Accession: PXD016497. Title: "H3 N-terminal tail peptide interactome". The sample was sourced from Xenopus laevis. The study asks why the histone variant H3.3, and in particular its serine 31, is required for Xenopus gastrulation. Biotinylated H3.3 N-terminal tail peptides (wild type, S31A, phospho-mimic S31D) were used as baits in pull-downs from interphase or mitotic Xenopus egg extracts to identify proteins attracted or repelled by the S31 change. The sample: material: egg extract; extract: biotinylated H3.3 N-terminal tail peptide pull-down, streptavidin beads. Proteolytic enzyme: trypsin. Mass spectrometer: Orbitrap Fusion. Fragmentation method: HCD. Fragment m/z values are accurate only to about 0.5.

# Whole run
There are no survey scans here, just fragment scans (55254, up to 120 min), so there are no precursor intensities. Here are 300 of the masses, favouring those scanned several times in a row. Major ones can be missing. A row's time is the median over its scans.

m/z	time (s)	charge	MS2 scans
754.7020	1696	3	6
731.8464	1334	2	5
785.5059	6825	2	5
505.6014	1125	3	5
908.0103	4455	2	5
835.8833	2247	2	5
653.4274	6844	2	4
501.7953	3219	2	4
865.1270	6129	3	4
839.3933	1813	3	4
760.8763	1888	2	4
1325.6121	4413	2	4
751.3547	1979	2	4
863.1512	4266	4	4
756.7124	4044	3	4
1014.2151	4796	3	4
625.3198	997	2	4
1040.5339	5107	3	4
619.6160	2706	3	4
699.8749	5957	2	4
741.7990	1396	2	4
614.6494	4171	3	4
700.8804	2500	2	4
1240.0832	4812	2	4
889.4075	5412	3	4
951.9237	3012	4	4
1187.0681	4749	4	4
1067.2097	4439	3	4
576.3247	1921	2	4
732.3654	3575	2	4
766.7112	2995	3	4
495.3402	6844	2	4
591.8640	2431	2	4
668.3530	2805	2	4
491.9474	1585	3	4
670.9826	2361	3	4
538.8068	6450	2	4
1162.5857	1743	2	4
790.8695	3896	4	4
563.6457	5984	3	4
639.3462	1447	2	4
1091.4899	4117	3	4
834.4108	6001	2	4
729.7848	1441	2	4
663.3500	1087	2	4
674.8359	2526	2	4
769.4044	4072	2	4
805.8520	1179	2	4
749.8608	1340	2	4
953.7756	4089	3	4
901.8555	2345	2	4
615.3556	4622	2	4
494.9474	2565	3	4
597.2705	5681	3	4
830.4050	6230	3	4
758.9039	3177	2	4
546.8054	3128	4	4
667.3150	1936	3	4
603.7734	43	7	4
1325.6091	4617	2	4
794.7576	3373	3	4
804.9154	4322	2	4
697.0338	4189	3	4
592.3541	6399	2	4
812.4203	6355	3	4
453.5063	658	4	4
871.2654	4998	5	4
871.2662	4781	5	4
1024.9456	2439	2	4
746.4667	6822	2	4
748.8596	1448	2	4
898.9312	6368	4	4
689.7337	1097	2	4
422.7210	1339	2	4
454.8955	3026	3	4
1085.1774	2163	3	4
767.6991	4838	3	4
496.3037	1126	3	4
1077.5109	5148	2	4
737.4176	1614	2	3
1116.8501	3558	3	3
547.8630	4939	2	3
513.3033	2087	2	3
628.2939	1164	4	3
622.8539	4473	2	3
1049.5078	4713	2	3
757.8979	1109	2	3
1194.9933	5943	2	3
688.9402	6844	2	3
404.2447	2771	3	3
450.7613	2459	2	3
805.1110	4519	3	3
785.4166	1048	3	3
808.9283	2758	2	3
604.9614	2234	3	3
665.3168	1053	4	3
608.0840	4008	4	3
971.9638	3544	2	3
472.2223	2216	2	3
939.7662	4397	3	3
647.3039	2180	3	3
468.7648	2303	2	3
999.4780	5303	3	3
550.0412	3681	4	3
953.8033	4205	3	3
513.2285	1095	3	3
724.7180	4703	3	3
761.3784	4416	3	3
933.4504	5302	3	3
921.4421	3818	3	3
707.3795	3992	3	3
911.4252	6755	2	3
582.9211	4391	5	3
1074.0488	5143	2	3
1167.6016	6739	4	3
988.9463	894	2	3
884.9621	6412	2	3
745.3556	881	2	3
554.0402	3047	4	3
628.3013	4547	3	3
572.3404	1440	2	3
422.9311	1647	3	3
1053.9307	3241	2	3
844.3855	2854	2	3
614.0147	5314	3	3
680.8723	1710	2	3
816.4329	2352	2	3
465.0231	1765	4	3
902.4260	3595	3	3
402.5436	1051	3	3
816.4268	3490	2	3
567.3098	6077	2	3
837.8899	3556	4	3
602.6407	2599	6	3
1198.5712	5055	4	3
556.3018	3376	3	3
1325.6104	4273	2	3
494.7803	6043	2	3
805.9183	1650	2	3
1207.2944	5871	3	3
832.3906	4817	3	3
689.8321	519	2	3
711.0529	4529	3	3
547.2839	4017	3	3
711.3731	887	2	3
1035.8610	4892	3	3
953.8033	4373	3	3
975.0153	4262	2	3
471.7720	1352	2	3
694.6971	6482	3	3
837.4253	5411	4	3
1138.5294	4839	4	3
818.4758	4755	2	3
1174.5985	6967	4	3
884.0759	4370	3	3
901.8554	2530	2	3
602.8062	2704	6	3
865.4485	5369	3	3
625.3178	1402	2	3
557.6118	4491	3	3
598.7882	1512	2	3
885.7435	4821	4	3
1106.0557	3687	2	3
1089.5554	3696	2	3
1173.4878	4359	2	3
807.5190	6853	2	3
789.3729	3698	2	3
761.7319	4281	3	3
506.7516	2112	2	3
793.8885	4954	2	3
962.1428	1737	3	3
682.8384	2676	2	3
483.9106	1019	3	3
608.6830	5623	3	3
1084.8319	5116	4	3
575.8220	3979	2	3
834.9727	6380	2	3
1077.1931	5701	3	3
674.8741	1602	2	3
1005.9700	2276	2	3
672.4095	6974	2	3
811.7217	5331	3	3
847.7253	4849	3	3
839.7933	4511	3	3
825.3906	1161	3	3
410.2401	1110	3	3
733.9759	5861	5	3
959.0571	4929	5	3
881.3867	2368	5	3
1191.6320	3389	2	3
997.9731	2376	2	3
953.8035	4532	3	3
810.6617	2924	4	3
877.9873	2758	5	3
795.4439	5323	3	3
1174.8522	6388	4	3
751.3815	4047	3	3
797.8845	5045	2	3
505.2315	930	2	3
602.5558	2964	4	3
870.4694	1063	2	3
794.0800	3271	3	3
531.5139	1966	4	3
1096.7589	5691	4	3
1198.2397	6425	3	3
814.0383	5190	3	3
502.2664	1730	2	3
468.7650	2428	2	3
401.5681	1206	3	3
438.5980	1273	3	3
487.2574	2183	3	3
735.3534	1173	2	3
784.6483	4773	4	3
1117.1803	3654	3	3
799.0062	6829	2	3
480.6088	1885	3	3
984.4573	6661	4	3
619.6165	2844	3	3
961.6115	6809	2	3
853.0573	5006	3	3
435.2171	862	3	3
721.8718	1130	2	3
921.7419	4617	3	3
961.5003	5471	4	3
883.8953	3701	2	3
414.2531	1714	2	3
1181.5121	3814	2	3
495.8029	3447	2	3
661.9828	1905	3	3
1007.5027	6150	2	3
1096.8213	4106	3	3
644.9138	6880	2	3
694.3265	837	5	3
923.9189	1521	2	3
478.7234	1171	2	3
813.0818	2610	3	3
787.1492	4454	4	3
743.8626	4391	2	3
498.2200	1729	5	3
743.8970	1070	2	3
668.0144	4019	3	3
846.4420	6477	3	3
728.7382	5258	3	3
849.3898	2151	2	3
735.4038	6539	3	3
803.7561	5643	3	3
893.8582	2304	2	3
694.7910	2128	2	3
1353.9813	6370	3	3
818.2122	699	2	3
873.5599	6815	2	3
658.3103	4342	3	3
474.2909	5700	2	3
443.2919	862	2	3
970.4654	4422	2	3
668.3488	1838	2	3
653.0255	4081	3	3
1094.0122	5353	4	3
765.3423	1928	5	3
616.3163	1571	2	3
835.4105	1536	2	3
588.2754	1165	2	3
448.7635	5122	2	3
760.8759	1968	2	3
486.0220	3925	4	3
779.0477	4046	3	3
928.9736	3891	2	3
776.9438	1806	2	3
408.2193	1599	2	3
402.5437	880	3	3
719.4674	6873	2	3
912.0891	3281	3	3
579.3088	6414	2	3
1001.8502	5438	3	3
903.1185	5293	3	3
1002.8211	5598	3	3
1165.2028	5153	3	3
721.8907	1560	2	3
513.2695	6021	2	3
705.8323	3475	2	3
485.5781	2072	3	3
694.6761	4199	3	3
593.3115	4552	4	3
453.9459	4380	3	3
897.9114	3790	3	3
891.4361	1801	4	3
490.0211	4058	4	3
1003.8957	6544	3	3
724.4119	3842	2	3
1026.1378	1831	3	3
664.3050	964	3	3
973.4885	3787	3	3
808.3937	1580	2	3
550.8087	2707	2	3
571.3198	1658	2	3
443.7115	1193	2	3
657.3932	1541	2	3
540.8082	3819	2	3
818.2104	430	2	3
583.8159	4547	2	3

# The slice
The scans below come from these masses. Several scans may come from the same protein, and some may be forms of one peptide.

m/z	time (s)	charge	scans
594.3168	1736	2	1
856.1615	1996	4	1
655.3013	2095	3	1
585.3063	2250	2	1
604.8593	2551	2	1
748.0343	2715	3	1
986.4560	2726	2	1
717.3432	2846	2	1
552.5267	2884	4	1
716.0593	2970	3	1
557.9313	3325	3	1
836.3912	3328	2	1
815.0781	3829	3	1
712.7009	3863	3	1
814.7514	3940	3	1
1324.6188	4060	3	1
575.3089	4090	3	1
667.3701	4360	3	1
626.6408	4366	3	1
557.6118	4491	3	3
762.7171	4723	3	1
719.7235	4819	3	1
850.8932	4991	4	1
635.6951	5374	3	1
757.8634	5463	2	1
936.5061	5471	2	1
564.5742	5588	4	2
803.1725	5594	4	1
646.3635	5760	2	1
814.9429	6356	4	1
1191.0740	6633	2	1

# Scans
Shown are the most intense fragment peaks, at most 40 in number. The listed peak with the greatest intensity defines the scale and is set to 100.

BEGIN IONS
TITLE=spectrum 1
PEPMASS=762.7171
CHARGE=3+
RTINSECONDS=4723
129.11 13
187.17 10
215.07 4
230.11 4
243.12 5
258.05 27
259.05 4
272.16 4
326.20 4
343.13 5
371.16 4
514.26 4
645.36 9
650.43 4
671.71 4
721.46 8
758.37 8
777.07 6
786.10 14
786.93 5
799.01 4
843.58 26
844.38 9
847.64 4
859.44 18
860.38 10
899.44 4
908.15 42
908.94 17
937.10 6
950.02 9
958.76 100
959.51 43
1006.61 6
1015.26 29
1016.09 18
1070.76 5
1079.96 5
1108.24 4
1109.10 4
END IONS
Peak annotations: 272.16 y2+, 514.26 y4+, 645.36 y5+, 758.37 y6+, 859.44 y7+, 721.46 y12++, 786.10 y13++, 843.58 y14++, 908.15 y15++, 958.76 y16++, 1015.26 y17++, 1108.24 y19++, 129.11 b2+, 258.05 b3+, 371.16 b4+, 777.07 y13-H2O++, 230.11 a3+, 860.38 y7+ isotope
Call: AGELTEDEVERVVTIMQNPR
Match confidence: 99%
Close rivals: none
Protein: Small ribosomal subunit protein uS13 (rps18.L, Q6NTT2)

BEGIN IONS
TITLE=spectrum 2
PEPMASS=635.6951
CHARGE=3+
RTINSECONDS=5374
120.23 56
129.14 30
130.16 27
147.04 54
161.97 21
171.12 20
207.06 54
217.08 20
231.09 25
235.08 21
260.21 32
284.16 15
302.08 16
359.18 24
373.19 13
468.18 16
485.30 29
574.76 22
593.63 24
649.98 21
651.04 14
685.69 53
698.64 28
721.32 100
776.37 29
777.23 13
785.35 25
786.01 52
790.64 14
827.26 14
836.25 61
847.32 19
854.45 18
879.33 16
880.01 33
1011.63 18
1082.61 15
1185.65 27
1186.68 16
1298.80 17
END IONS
Peak annotations: 147.04 y1+, 485.30 b4+, 1185.65 b10+, 593.63 b10++, 1298.80 b11+, 649.98 b11++, 698.64 b12++, 880.01 b15++, 129.14 y1-H2O+, 468.18 b4-NH3+, 120.23 Imm-F, 1186.68 b10+ isotope
Call: TIRNNLRFIGIPESFK
Match confidence: 90%
Close rivals: none
Protein: Uncharacterized protein (XELAEV_18012232mg, A0A974DQ07)

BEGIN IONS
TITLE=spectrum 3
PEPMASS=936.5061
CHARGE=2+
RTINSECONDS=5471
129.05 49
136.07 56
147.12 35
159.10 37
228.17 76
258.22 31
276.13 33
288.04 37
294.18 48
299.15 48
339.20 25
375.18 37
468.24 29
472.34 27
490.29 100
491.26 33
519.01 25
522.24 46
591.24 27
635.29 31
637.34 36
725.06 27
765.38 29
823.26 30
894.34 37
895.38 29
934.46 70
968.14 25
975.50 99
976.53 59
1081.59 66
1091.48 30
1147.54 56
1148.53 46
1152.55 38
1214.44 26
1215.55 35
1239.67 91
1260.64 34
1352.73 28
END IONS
Peak annotations: 147.12 y1+, 294.18 y2+, 490.29 y4+, 637.34 y5+, 975.50 y9+, 1147.54 y11+, 1260.64 y12+, 823.26 y16++, 228.17 b2+, 299.15 b3+, 129.05 y1-H2O+, 276.13 y2-H2O+, 375.18 y3-H2O+, 472.34 y4-H2O+, 765.38 y7+ or b8-NH3+, 491.26 y4+ isotope, 976.53 y9+ isotope, 1148.53 y11+ isotope
Call: VQAANQLGDPLGAFPVFK
Match confidence: 99%
Close rivals: none
Protein: N-alpha-acetyltransferase 40 (naa40, Q6NUH2)

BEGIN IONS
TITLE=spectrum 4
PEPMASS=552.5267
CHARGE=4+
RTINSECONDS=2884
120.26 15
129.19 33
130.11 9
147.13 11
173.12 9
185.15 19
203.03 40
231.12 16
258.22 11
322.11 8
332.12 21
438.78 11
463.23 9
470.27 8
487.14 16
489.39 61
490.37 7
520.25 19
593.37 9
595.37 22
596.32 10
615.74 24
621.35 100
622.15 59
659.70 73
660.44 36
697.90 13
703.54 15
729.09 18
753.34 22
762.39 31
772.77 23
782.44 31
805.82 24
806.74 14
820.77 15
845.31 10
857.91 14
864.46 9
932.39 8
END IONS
Peak annotations: -
Call: no peptide assigned

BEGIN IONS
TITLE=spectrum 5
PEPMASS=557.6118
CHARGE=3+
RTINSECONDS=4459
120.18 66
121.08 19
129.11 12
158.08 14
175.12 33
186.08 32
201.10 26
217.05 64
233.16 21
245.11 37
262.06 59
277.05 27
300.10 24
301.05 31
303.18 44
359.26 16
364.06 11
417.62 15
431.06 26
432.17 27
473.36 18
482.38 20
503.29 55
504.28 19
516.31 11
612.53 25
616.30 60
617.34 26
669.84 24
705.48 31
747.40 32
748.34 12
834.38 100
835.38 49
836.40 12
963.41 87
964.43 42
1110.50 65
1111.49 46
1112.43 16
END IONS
Peak annotations: 175.12 y1+, 303.18 y2+, 432.17 y3+, 503.29 y4+, 616.30 y5+, 747.40 y6+, 834.38 y7+, 417.62 y7++, 963.41 y8+, 482.38 y8++, 1110.50 y9+, 612.53 y10++, 669.84 y11++, 705.48 y12++, 262.06 b2+, 158.08 y1-NH3+, 473.36 y8-H2O++, 431.06 b4-NH3+, 120.18 Imm-F, 504.28 y4+ isotope, 617.34 y5+ isotope, 748.34 y6+ isotope, 835.38 y7+ isotope, 964.43 y8+ isotope, 1111.49 y9+ isotope
Call: FNADIFESMLAEKR
Match confidence: 99%
Close rivals: none
Protein: a variant or close relative of Rpl10-prov protein (rpl10.S, Q7ZXK4)

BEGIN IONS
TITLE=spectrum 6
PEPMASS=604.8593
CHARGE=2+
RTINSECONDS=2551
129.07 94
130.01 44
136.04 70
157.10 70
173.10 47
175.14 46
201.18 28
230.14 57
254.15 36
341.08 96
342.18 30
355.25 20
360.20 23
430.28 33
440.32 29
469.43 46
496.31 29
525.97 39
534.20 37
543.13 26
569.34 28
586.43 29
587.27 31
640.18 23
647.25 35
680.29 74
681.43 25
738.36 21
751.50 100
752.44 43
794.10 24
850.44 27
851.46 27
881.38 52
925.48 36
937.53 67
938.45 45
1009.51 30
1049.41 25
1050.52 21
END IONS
Peak annotations: 175.14 y1+, 430.28 y4+, 680.29 y6+, 751.50 y7+, 850.44 y8+, 937.53 y9+, 469.43 y9++, 525.97 y10++, 157.10 y1-H2O+, 254.15 b3-H2O+, 440.32 b5-H2O+, 681.43 y6+ isotope, 752.44 y7+ isotope, 938.45 y9+ isotope
Call: GTISVAHLLAAR
Match confidence: 99%
Close rivals: none
Protein: Protein FAM98A (LOC108717829, A0A8J0VKK0)

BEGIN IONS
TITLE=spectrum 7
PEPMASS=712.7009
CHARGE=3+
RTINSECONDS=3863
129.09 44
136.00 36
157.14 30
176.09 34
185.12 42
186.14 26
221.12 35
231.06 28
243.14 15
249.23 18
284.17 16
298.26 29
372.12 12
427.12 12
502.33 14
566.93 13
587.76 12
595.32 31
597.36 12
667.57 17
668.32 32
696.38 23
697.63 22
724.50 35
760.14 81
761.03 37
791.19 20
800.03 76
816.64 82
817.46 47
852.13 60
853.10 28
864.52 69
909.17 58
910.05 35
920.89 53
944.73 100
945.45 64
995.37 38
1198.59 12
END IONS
Peak annotations: 502.33 y10++, 566.93 y11++, 668.32 y13++, 724.50 y14++, 760.14 y15++, 816.64 y16++, 852.13 y17++, 909.17 y18++, 944.73 y19++, 995.37 y20++, 249.23 b2+, 157.14 y1-H2O+, 427.12 y4-NH3+, 231.06 b2-H2O+, 221.12 a2+
Call: FTANALALAMERDGSSGGVIR
Match confidence: 99%
Close rivals: none
Protein: Proteasome subunit beta (psmb6.L, Q3KPV9)

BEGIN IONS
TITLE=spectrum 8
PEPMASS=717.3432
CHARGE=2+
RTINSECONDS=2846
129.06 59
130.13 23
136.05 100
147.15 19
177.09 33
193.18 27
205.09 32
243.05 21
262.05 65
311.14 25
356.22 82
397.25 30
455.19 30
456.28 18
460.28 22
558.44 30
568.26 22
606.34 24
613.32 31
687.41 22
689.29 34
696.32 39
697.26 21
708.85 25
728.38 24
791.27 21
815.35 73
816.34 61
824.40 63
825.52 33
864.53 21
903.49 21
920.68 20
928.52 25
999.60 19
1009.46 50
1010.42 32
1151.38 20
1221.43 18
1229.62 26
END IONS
Peak annotations: 356.22 y3+, 455.19 y4+, 568.26 y5+, 696.32 y7+, 824.40 y9+, 1009.46 y11+, 1229.62 y13+, 689.29 y14++, 205.09 b2+, 262.05 b3+, 606.34 y13-H2O++, 177.09 a2+, 397.25 a4+, 136.05 Imm-Y, 697.26 y7+ isotope, 825.52 y9+ isotope, 1010.42 y11+ isotope
Call: GFGYGQGAGALVHAE
Match confidence: 99%
Close rivals: none
Protein: Cysteine and glycine-rich protein 2 (csrp2.S, Q66J46)

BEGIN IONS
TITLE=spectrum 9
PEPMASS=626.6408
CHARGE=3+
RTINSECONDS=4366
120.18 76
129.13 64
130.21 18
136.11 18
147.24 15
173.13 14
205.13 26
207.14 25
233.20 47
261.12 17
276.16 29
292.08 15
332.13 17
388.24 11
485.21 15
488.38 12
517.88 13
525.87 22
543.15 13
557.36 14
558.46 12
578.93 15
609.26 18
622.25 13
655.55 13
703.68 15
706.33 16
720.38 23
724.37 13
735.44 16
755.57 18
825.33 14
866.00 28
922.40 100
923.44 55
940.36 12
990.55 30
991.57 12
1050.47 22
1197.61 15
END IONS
Peak annotations: 609.26 y5+, 724.37 y6+, 825.33 y7+, 922.40 y8+, 1050.47 y9+, 525.87 y9++, 1197.61 y10+, 720.38 y12++, 866.00 y15++, 205.13 b2+, 292.08 b3+, 706.33 y6-H2O+, 120.18 Imm-F, 923.44 y8+ isotope
Call: FGSFEIFKPTDEFTGR
Match confidence: 99%
Close rivals: none
Protein: Selenoprotein O (selenoo.L, A0A8J0QH16)

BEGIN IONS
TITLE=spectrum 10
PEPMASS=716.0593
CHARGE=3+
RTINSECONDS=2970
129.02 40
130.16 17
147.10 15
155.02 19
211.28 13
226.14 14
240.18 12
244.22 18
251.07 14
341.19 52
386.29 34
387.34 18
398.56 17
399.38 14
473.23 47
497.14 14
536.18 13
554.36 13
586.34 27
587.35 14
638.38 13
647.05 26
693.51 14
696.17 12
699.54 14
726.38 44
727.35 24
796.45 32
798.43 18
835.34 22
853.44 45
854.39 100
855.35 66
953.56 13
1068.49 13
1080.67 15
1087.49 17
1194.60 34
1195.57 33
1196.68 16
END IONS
Peak annotations: 147.10 y1+, 386.29 y4+, 473.23 y5+, 586.34 y6+, 699.54 y7+, 796.45 y8+, 853.44 y9+, 647.05 y14++, 554.36 b5+, 726.38 b7+, 854.39 b8+, 1194.60 b12+, 129.02 y1-H2O+, 341.19 a3+, 587.35 y6+ isotope, 727.35 b7+ isotope, 855.35 b8+ isotope
Call: LRVNAGDQPGADVGPLISPAAK
Match confidence: 99%
Close rivals: none
Protein: Methylmalonate-semialdehyde/malonate-semialdehyde dehydrogenase [acylating], mitochondrial (aldh6a1.L, Q2VPL8)

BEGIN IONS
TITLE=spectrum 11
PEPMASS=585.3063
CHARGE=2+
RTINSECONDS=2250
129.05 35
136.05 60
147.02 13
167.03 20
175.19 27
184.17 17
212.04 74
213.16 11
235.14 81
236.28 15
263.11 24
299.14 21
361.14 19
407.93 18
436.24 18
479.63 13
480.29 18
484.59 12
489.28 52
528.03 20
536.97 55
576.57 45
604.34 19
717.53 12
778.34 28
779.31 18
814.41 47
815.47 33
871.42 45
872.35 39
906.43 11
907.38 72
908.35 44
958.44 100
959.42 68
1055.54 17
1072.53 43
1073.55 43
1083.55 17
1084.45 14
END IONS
Peak annotations: 175.19 y1+, 361.14 y2+, 489.28 y3+, 604.34 y4+, 717.53 y5+, 814.41 y6+, 407.93 y6++, 871.42 y7+, 958.44 y8+, 479.63 y8++, 1072.53 y9+, 536.97 y9++, 212.04 b2+, 299.14 b3+, 1055.54 y9-NH3+, 184.17 a2+, 436.24 y7++ or b5-NH3+, 576.57 precursor-H2O++, 959.42 y8+ isotope
Call: PNSGPLDKWR
Match confidence: 99%
Close rivals: none
Protein: Rpl10-prov protein (rpl10.S, Q7ZXK4)

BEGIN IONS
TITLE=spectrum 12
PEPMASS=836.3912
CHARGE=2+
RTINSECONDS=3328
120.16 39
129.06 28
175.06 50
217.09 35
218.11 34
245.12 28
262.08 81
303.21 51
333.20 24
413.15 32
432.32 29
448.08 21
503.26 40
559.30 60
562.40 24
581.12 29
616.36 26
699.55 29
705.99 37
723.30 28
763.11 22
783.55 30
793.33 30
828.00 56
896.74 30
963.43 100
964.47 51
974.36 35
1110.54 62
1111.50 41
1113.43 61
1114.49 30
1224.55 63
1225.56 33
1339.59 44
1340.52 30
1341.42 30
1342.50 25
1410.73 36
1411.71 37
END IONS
Peak annotations: 175.06 y1+, 303.21 y2+, 432.32 y3+, 503.26 y4+, 616.36 y5+, 963.43 y8+, 1110.54 y9+, 1224.55 y10+, 1339.59 y11+, 1410.73 y12+, 705.99 y12++, 763.11 y13++, 262.08 b2+, 333.20 b3+, 448.08 b4+, 245.12 b2-NH3+, 964.47 y8+ isotope, 1111.50 y9+ isotope, 1225.56 y10+ isotope, 1340.52 y11+ isotope, 1411.71 y12+ isotope
Call: FNADNFESMLAEKR
Match confidence: 99%
Close rivals: none
Protein: Rpl10-prov protein (rpl10.S, Q7ZXK4)

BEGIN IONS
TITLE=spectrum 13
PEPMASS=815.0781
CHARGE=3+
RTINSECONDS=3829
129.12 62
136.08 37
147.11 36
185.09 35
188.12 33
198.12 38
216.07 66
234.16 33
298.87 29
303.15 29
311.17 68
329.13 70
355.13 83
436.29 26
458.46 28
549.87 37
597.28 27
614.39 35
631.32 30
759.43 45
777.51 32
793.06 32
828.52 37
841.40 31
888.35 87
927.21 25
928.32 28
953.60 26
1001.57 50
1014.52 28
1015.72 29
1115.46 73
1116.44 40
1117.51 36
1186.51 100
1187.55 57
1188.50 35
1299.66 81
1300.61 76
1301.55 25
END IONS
Peak annotations: 303.15 y3+, 631.32 y6+, 759.43 y7+, 888.35 y8+, 1001.57 y9+, 841.40 b7+, 549.87 b9++, 614.39 b10++
Call: SELNRLQQEESQLEQSIQAGR
Match confidence: 90%
Close rivals: none
Protein: Epidermal growth factor receptor pathway substrate 15-like 1 S homeolog isoform X1 (eps15l1.S, A0A8J1LMY0)

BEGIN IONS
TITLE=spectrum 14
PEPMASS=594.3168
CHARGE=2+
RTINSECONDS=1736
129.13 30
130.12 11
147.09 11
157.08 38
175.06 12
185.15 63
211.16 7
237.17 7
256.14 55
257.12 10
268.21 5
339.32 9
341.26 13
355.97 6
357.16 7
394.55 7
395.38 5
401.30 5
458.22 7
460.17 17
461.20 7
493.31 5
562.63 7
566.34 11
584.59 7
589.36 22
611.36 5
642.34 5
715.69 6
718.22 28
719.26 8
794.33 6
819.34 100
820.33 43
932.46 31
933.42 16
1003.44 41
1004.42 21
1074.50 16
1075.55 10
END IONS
Peak annotations: 175.06 y1+, 460.17 y4+, 589.36 y5+, 718.22 y6+, 819.34 y7+, 932.46 y8+, 1003.44 y9+, 1074.50 y10+, 185.15 b2+, 256.14 b3+, 401.30 y7-H2O++, 493.31 y9-H2O++, 341.26 a4+, 157.08 a2+ or y1-H2O+, 461.20 y4+ isotope, 719.26 y6+ isotope, 820.33 y7+ isotope, 933.42 y8+ isotope, 1004.42 y9+ isotope, 1075.55 y10+ isotope
Call: LAAITEEGVER
Match confidence: 99%
Close rivals: none
Protein: Proteasome subunit beta (psmb6.L, Q3KPV9)

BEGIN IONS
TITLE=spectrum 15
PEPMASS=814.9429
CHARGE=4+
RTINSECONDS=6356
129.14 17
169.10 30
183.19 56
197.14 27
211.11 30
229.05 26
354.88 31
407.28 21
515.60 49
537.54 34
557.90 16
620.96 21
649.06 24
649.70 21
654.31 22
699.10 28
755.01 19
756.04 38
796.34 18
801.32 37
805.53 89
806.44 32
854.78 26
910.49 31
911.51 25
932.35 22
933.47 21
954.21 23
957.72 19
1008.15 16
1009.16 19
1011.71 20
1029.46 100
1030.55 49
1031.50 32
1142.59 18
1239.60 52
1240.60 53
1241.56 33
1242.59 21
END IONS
Peak annotations: 211.11 y4++, 654.31 y6+, 801.32 y7+, 932.35 y8+, 1029.46 y9+, 1142.59 y10+, 1239.60 y11+, 1008.15 y19++, 197.14 b3++, 1240.60 b11+, 620.96 b11++, 649.70 b12++, 756.04 b14++, 805.53 b15++, 537.54 b15+++, 910.49 b17++, 796.34 b15-H2O++, 699.10 b13++ or b20-H2O+++, 1030.55 y9+ isotope, 1241.56 b11+ isotope
Call: KYTHLVDVGQVGVNVPIPVPLPMFSFTGSR as its M+2 isotope
Match confidence: 90%
Close rivals: none
Protein: Methylmalonate-semialdehyde/malonate-semialdehyde dehydrogenase [acylating], mitochondrial (aldh6a1.L, Q2VPL8)

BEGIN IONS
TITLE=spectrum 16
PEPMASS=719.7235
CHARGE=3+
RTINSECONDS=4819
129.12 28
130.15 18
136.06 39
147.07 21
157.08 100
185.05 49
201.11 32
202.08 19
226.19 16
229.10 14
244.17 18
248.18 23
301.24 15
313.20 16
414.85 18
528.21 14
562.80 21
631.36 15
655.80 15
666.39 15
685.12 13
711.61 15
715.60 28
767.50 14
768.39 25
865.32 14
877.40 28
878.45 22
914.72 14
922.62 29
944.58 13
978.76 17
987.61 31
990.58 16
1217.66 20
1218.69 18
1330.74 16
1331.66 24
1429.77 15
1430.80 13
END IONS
Peak annotations: 147.07 y1+, 248.18 y2+, 877.40 y7+, 990.58 y8+, 1217.66 y10+, 1330.74 y11+, 1429.77 y12+, 715.60 y12++, 865.32 y15++, 922.62 y16++, 185.05 b2+, 528.21 b10++, 129.12 y1-H2O+, 157.08 a2+, 1218.69 y10+ isotope, 1430.80 y12+ isotope
Call: ALENSNVVINLIGKEWETK
Match confidence: 99%
Close rivals: none
Protein: NADH dehydrogenase [ubiquinone] 1 alpha subcomplex subunit 9, mitochondrial (MGC64316, Q7ZXA7)

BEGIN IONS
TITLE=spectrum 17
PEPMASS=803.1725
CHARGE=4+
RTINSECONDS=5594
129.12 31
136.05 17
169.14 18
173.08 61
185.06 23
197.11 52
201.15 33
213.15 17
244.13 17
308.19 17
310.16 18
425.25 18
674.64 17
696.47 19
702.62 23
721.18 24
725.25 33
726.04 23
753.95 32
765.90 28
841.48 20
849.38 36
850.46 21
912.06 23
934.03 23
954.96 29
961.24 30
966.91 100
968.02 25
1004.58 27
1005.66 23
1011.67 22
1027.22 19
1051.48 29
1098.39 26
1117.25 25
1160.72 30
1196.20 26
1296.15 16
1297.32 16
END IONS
Peak annotations: -
Call: none found

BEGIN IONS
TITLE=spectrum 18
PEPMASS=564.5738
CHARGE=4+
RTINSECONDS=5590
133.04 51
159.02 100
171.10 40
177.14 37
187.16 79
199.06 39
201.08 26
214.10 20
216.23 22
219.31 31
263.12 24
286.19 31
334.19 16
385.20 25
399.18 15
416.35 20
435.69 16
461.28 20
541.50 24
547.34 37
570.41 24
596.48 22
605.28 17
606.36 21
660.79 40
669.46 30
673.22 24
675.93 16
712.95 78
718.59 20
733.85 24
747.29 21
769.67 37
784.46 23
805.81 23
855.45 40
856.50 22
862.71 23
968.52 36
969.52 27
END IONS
Peak annotations: 570.41 y5+, 784.46 y7+, 855.45 y8+, 968.52 y9+, 541.50 y10++, 605.28 y11++, 669.46 y12++, 712.95 y13++, 769.67 y14++, 862.71 y16++, 187.16 b2+, 286.19 b3+, 416.35 b8++, 596.48 y11-H2O++, 159.02 a2+, 385.20 y3+ or b4+, 856.50 y8+ isotope, 969.52 y9+ isotope
Call: SVVVFDALSQQILATLKGHTK
Match confidence: 99%
Close rivals: none
Protein: Pre-mRNA-processing factor 19 (LOC108697536, A0A1L8FFG3)

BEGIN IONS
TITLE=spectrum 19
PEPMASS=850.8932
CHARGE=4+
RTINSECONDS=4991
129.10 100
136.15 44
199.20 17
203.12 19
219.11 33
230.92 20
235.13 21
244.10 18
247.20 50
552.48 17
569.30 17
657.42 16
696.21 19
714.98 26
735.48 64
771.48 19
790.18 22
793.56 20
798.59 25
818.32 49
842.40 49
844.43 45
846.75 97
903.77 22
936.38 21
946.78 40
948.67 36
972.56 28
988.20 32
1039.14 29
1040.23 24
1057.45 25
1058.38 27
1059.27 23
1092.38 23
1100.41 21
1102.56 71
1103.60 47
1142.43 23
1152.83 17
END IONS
Peak annotations: 1100.41 y20++, 842.40 y23+++, 552.48 b10++, 790.18 b15++, 1058.38 b20++, 948.67 b18-H2O++, 129.10 y1-H2O+ or b2++
Call: KKTDPFGTLDPFGSSTFSSNESFADFSHMSK as its M+1 isotope
Match confidence: 45%
Close rivals: anything else (confidence 55%)
Protein: Epidermal growth factor receptor pathway substrate 15-like 1 S homeolog isoform X1 (eps15l1.S, A0A8J1LMY0), if the peptide is right

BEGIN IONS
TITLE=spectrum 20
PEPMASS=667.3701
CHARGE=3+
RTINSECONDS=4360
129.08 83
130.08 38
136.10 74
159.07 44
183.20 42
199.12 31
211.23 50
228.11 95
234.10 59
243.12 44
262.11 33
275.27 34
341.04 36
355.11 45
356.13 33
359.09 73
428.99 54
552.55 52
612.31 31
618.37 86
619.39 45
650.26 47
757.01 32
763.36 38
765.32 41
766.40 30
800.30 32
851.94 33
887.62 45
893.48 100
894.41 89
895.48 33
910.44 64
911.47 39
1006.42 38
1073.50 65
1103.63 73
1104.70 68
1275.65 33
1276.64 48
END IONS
Compared with scan 3, this peptide measures about 128.09 Da heavier. Shared peaks include scan 3's b2+. Moved by the same mass: scan 3's y1+ to 275.27 (y2+ here), y4+ to 618.37 (y5+ here), y9+ to 1103.63 (y10+ here), y11+ to 1275.65 (y12+ here).
Peak annotations: 275.27 y2+, 618.37 y5+, 893.48 y8+, 1103.63 y10+, 552.55 y10++, 1275.65 y12+, 851.94 y16++, 228.11 b2+, 612.31 b6+, 129.08 y1-H2O+, 765.32 y6+ or b8-NH3+, 619.39 y5+ isotope
Call: VQAANQLGDPLGAFPVFKK
Match confidence: 99%
Close rivals: none
Protein: N-alpha-acetyltransferase 40 (naa40, Q6NUH2)

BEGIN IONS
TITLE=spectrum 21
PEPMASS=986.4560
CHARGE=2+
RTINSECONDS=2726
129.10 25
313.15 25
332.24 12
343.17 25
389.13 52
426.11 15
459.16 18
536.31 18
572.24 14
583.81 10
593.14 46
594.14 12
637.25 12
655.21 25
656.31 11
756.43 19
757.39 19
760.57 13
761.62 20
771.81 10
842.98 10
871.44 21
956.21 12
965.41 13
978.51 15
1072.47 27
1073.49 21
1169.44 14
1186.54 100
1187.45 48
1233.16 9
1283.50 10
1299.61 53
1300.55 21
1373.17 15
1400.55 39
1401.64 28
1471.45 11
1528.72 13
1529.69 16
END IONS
Peak annotations: 332.24 y3+, 389.13 y4+, 536.31 y5+, 593.14 y6+, 756.43 y7+, 871.44 y8+, 1072.47 y10+, 1186.54 y11+, 1299.61 y12+, 1400.55 y13+, 1528.72 y15+, 343.17 b4+, 572.24 b7+, 129.10 y1-H2O+, 1169.44 y11-NH3+, 426.11 b5-H2O+, 655.21 b8-H2O+, 594.14 y6+ isotope, 656.31 b8-H2O+ isotope, 1073.49 y10+ isotope, 1187.45 y11+ isotope, 1300.55 y12+ isotope, 1401.64 y13+ isotope
Call: IGGDTGATINSNDYGFGGQK
Match confidence: 99%
Close rivals: none
Protein: Far upstream element-binding protein 1 (fubp1.L, Q6IRB9)

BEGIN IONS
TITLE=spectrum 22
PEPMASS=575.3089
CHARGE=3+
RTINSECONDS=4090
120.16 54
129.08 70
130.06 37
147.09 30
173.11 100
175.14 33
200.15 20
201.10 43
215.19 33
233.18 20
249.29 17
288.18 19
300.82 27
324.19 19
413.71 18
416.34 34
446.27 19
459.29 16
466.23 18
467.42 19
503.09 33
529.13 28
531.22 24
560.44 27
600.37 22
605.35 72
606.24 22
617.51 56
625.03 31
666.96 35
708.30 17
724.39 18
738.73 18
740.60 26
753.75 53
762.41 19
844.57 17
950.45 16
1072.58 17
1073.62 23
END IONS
Peak annotations: 175.14 y1+, 288.18 y2+, 416.34 y3+, 600.37 y5+, 300.82 y5++, 844.57 y7+, 1072.58 y9+, 605.35 y10++, 466.23 y11+++, 762.41 y12++, 201.10 b2+, 413.71 y7-H2O++, 173.11 a2+
Call: SLQWHDLEDALKLR
Match confidence: 99%
Close rivals: none
Protein: MICOS complex subunit MIC60 (immt.L, A0A974DWF5)

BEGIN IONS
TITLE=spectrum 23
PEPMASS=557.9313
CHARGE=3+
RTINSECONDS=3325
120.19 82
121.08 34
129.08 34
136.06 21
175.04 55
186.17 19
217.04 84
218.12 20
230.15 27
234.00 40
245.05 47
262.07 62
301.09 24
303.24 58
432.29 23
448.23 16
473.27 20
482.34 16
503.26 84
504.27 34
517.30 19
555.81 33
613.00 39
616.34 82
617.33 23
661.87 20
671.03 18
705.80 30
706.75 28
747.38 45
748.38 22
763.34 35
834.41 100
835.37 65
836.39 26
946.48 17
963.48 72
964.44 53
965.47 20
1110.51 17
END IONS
The same neutral mass as scan 12, at another charge and at about the same time. The peaks in common include scan 12's y2+, y3+, y4+, y5+, y8+, y9+, y12++ and y13++.
Peak annotations: 175.04 y1+, 303.24 y2+, 432.29 y3+, 503.26 y4+, 616.34 y5+, 747.38 y6+, 834.41 y7+, 963.48 y8+, 482.34 y8++, 1110.51 y9+, 555.81 y9++, 613.00 y10++, 705.80 y12++, 763.34 y13++, 262.07 b2+, 448.23 b4+, 473.27 y8-H2O++, 245.05 b2-NH3+, 234.00 a2+, 120.19 Imm-F, 504.27 y4+ isotope, 617.33 y5+ isotope, 748.38 y6+ isotope, 835.37 y7+ isotope, 964.44 y8+ isotope
Call: FNADNFESMLAEKR
Match confidence: 99%
Close rivals: none
Protein: Rpl10-prov protein (rpl10.S, Q7ZXK4)

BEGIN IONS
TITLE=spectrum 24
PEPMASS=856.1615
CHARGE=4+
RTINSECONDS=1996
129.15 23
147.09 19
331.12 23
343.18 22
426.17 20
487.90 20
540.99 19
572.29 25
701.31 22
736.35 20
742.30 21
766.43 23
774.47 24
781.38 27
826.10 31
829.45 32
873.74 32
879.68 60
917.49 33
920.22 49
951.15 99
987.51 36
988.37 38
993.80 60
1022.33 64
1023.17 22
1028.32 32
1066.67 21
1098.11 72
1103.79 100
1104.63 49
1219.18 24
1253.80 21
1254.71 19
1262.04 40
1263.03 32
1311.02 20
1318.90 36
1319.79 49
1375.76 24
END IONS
Peak annotations: 147.09 y1+, 920.22 y17++, 1022.33 y19++, 1262.04 y23++, 1318.90 y24++, 879.68 y24+++, 917.49 y25+++, 343.18 b4+, 129.15 y1-H2O+, 426.17 b5-H2O+, 572.29 y5+ or b7+, 736.35 y20+++ or b22+++, 774.47 y21+++ or b23+++, 951.15 y26+++ or b28+++, 987.51 y9+ or b11+, 993.80 y18++ or y28+++, 1103.79 y20++ or y32+++
Call: IGGDTGATINSNDYGFGGQKRPLDDGDQPEAKK
Match confidence: 90%
Close rivals: none
Protein: Far upstream element-binding protein 1 (fubp1.L, Q6IRB9)

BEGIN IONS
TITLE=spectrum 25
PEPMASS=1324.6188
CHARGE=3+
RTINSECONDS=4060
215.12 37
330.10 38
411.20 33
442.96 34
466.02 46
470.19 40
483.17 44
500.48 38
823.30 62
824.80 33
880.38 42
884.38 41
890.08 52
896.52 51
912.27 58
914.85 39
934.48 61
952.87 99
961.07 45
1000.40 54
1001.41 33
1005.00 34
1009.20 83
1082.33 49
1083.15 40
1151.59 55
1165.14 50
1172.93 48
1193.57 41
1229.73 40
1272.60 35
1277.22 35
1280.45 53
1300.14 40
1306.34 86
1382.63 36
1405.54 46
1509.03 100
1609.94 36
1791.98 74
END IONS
Peak annotations: 411.20 y3+, 880.38 y7+, 1151.59 y10+, 1280.45 y11+, 330.10 b3+, 1000.40 b9+, 1005.00 b19++, 1609.94 b32++, 1001.41 b9+ isotope
Call: AEESNKPDEPQEQPDTAAAATPAAAAEEEAAQVEITYK as its M+1 isotope
Match confidence: 60%
Close rivals: anything else (confidence 40%)
Protein: LOC100036826 protein (vat1.S, B1H1N8), if the peptide is right

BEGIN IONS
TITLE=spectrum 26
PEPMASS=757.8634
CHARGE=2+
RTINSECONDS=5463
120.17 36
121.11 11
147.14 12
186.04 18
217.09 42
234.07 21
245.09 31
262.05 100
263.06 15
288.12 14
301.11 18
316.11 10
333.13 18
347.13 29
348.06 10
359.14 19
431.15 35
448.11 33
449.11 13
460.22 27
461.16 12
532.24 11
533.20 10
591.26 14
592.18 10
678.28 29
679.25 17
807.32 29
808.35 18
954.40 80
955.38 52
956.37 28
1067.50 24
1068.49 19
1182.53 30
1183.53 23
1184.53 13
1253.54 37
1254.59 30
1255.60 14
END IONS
Compared with scan 5, this peptide measures about 156.10 Da lighter. The peaks in common include scan 5's b2+. Moved by the same mass: scan 5's y2+ to 147.14 (y1+ here), y4+ to 347.13 (y3+ here), y5+ to 460.22 (y4+ here), y6+ to 591.26 (y5+ here), y7+ to 678.28 (y6+ here).
Peak annotations: 147.14 y1+, 347.13 y3+, 460.22 y4+, 591.26 y5+, 678.28 y6+, 807.32 y7+, 954.40 y8+, 1067.50 y9+, 1182.53 y10+, 1253.54 y11+, 262.05 b2+, 333.13 b3+, 448.11 b4+, 245.09 b2-NH3+, 316.11 b3-NH3+, 431.15 b4-NH3+, 234.07 a2+, 449.11 b4+ isotope, 679.25 y6+ isotope, 808.35 y7+ isotope, 955.38 y8+ isotope, 1068.49 y9+ isotope, 1183.53 y10+ isotope, 1254.59 y11+ isotope
Call: FNADIFESMLAEK
Match confidence: 99%
Close rivals: none
Protein: a variant or close relative of Rpl10-prov protein (rpl10.S, Q7ZXK4)

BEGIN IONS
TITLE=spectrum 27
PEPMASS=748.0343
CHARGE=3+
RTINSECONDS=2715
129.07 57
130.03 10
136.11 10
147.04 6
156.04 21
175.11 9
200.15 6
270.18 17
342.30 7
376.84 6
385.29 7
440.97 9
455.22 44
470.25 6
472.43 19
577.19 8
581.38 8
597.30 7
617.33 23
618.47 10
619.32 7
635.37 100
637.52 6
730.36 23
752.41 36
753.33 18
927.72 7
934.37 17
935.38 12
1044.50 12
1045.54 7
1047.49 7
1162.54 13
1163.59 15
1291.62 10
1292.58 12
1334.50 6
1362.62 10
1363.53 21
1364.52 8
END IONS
Peak annotations: 156.04 y1+, 270.18 y2+, 470.25 y4+, 752.41 y7+, 376.84 y7++, 440.97 y8++, 934.37 b7+, 1047.49 b8+, 1162.54 b9+, 1291.62 b10+, 1362.62 b11+, 1044.50 b18++, 730.36 b5-H2O+, 637.52 b10-H2O++, 136.11 Imm-Y, 753.33 y7+ isotope, 935.38 b7+ isotope
Call: YRWLEADLDEAKPANTVNH
Match confidence: 99%
Close rivals: none
Protein: NADH dehydrogenase [ubiquinone] 1 alpha subcomplex subunit 9, mitochondrial (MGC64316, Q7ZXA7)

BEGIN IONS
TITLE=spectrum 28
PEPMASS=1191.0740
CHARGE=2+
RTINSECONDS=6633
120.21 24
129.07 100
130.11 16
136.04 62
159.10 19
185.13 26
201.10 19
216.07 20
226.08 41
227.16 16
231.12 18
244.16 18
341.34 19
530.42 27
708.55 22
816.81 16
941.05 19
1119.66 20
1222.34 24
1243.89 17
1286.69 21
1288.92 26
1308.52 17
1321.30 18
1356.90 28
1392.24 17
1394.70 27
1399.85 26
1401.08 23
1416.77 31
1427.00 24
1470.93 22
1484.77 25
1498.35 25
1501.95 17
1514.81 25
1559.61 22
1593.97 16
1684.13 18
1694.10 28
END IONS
Peak annotations: -
Call: no confident match

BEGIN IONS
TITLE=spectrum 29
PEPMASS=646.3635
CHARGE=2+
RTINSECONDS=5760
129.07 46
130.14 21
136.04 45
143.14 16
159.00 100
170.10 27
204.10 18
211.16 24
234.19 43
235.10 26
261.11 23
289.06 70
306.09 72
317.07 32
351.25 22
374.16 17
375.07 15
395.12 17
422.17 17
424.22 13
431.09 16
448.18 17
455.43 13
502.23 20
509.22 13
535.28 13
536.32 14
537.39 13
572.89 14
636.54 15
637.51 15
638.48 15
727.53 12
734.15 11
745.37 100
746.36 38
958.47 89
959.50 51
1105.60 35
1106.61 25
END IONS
Peak annotations: 204.10 y2+, 351.25 y3+, 422.17 y4+, 535.28 y5+, 745.37 y7+, 958.47 y10+, 1105.60 y11+, 448.18 b4+, 129.07 y1-H2O+, 374.16 b3-NH3+, 431.09 b4-NH3+, 306.09 a2+, 746.36 y7+ isotope, 959.50 y10+ isotope, 1106.61 y11+ isotope
Call: WFGGVPLIAFGK
Match confidence: 99%
Close rivals: none
Protein: NADH dehydrogenase [ubiquinone] 1 alpha subcomplex subunit 9, mitochondrial (MGC64316, Q7ZXA7)

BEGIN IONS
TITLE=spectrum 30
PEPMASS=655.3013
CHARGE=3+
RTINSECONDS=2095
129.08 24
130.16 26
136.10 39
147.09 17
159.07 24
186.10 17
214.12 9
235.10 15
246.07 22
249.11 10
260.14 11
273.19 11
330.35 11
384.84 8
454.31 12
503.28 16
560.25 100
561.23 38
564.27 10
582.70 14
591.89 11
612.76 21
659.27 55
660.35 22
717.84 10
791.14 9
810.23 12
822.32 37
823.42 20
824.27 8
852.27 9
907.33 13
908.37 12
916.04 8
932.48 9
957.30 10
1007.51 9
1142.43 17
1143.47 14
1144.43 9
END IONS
Peak annotations: 147.09 y1+, 246.07 y2+, 717.84 y14++, 659.27 b6+, 330.35 b6++, 129.08 y1-H2O+, 660.35 b6+ isotope
Call: EQGESKEAGPTGCEEVSVK
Match confidence: 55%
Close rivals: anything else (confidence 45%)
Protein: Trinucleotide repeat-containing gene 18 protein (tnrc18.S, A0A8J1M094), if the peptide is right

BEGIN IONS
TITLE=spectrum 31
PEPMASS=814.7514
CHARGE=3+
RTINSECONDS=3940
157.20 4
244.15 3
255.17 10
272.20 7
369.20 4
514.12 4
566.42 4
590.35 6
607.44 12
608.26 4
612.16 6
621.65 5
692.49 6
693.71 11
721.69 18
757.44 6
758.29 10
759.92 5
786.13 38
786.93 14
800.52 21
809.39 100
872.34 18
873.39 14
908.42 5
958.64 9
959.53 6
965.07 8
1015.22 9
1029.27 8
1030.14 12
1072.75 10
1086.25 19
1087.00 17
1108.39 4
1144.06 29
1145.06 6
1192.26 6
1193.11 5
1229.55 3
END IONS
Against scan 1, the neutral mass is about 156.10 Da heavier. The peaks in common include that scan's y2+, y4+, y6+, y12++, y13++, y15++, y17++ and y19++.
Peak annotations: 272.20 y2+, 514.12 y4+, 758.29 y6+, 607.44 y10++, 721.69 y12++, 786.13 y13++, 908.42 y15++, 1015.22 y17++, 1108.39 y19++, 1144.06 y20++, 757.44 b7+, 872.34 b8+, 1229.55 b11+, 693.71 b12++, 965.07 b17++, 1029.27 b18++, 1086.25 b19++, 157.20 y1-H2O+, 369.20 y3-NH3+, 255.17 y2-NH3+ or b5-H2O++, 958.64 y8+ or y16++
Call: RAGELTEDEVERVVTIMQNPR
Match confidence: 99%
Close rivals: none
Protein: Small ribosomal subunit protein uS13 (rps18.L, Q6NTT2)

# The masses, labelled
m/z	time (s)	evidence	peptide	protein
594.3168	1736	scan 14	LAAITEEGVER	psmb6.L
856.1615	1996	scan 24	IGGDTGATINSNDYGFGGQKRPLDDGDQPEAKK	fubp1.L
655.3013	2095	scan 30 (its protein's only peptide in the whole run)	EQGESKEAGPTGCEEVSVK (uncertain)	tnrc18.S, if the peptide is right (rests on one peptide)
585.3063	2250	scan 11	PNSGPLDKWR	rpl10.S
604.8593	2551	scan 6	GTISVAHLLAAR	Protein FAM98A (A0A8J0VKK0)
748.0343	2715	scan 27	YRWLEADLDEAKPANTVNH	NADH dehydrogenase [ubiquinone] 1 alpha subcomplex subunit 9, mitochondrial (Q7ZXA7)
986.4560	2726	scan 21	IGGDTGATINSNDYGFGGQK	fubp1.L
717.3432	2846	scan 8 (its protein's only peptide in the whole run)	GFGYGQGAGALVHAE	csrp2.S (rests on one peptide)
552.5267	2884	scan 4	unlabelled	-
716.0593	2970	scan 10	LRVNAGDQPGADVGPLISPAAK	aldh6a1.L
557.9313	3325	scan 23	FNADNFESMLAEKR	rpl10.S
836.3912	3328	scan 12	FNADNFESMLAEKR	rpl10.S
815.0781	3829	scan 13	SELNRLQQEESQLEQSIQAGR	eps15l1.S
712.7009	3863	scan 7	FTANALALAMERDGSSGGVIR	psmb6.L
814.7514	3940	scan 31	RAGELTEDEVERVVTIMQNPR	rps18.L
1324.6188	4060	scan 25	AEESNKPDEPQEQPDTAAAATPAAAAEEEAAQVEITYK as its M+1 isotope (uncertain)	vat1.S, if the peptide is right
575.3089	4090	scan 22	SLQWHDLEDALKLR	immt.L
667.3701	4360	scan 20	VQAANQLGDPLGAFPVFKK	naa40
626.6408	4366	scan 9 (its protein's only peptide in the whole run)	FGSFEIFKPTDEFTGR	selenoo.L (rests on one peptide)
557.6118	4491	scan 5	FNADIFESMLAEKR	a variant or close relative of rpl10.S
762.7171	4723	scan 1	AGELTEDEVERVVTIMQNPR	rps18.L
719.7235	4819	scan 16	ALENSNVVINLIGKEWETK	NADH dehydrogenase [ubiquinone] 1 alpha subcomplex subunit 9, mitochondrial (Q7ZXA7)
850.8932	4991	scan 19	KKTDPFGTLDPFGSSTFSSNESFADFSHMSK as its M+1 isotope (only a guess)	eps15l1.S, if the peptide is right
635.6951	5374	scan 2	TIRNNLRFIGIPESFK	Uncharacterized protein (A0A974DQ07)
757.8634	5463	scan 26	FNADIFESMLAEK	a variant or close relative of rpl10.S
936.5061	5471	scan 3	VQAANQLGDPLGAFPVFK	naa40
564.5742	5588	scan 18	SVVVFDALSQQILATLKGHTK	Pre-mRNA-processing factor 19 (A0A1L8FFG3)
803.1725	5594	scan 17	unlabelled	-
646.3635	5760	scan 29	WFGGVPLIAFGK	NADH dehydrogenase [ubiquinone] 1 alpha subcomplex subunit 9, mitochondrial (Q7ZXA7)
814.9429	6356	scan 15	KYTHLVDVGQVGVNVPIPVPLPMFSFTGSR as its M+2 isotope	aldh6a1.L
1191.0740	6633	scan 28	unlabelled	-

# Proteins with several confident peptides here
- Scans 1 and 31: 2 peptides of Small ribosomal subunit protein uS13 (rps18.L, Q6NTT2). These scans cover residues 55-75 of its 152 residues.
- Scans 3 and 20: 2 peptides of N-alpha-acetyltransferase 40 (naa40, Q6NUH2). These scans cover residues 29-47 of its 236 residues.
- Scans 5, 11, 12, 23 and 26: 4 peptides of Rpl10-prov protein (rpl10.S, Q7ZXK4) or of its close relatives.
- Scans 7 and 14: 2 peptides of Proteasome subunit beta (psmb6.L, Q3KPV9). These scans cover residues 188-219 of its 233 residues.
- Scans 10 and 15: 2 peptides of Methylmalonate-semialdehyde/malonate-semialdehyde dehydrogenase [acylating], mitochondrial (aldh6a1.L, Q2VPL8). These scans cover residues 331-352 and 447-476 of its 523 residues.
- Scans 16, 27 and 29: 3 peptides of NADH dehydrogenase [ubiquinone] 1 alpha subcomplex subunit 9, mitochondrial (MGC64316, Q7ZXA7). These scans cover residues 122-140, 225-236 and 362-380 of its 380 residues.
- Scans 21 and 24: 2 peptides of Far upstream element-binding protein 1 (fubp1.L, Q6IRB9). These scans cover residues 34-66 of its 653 residues.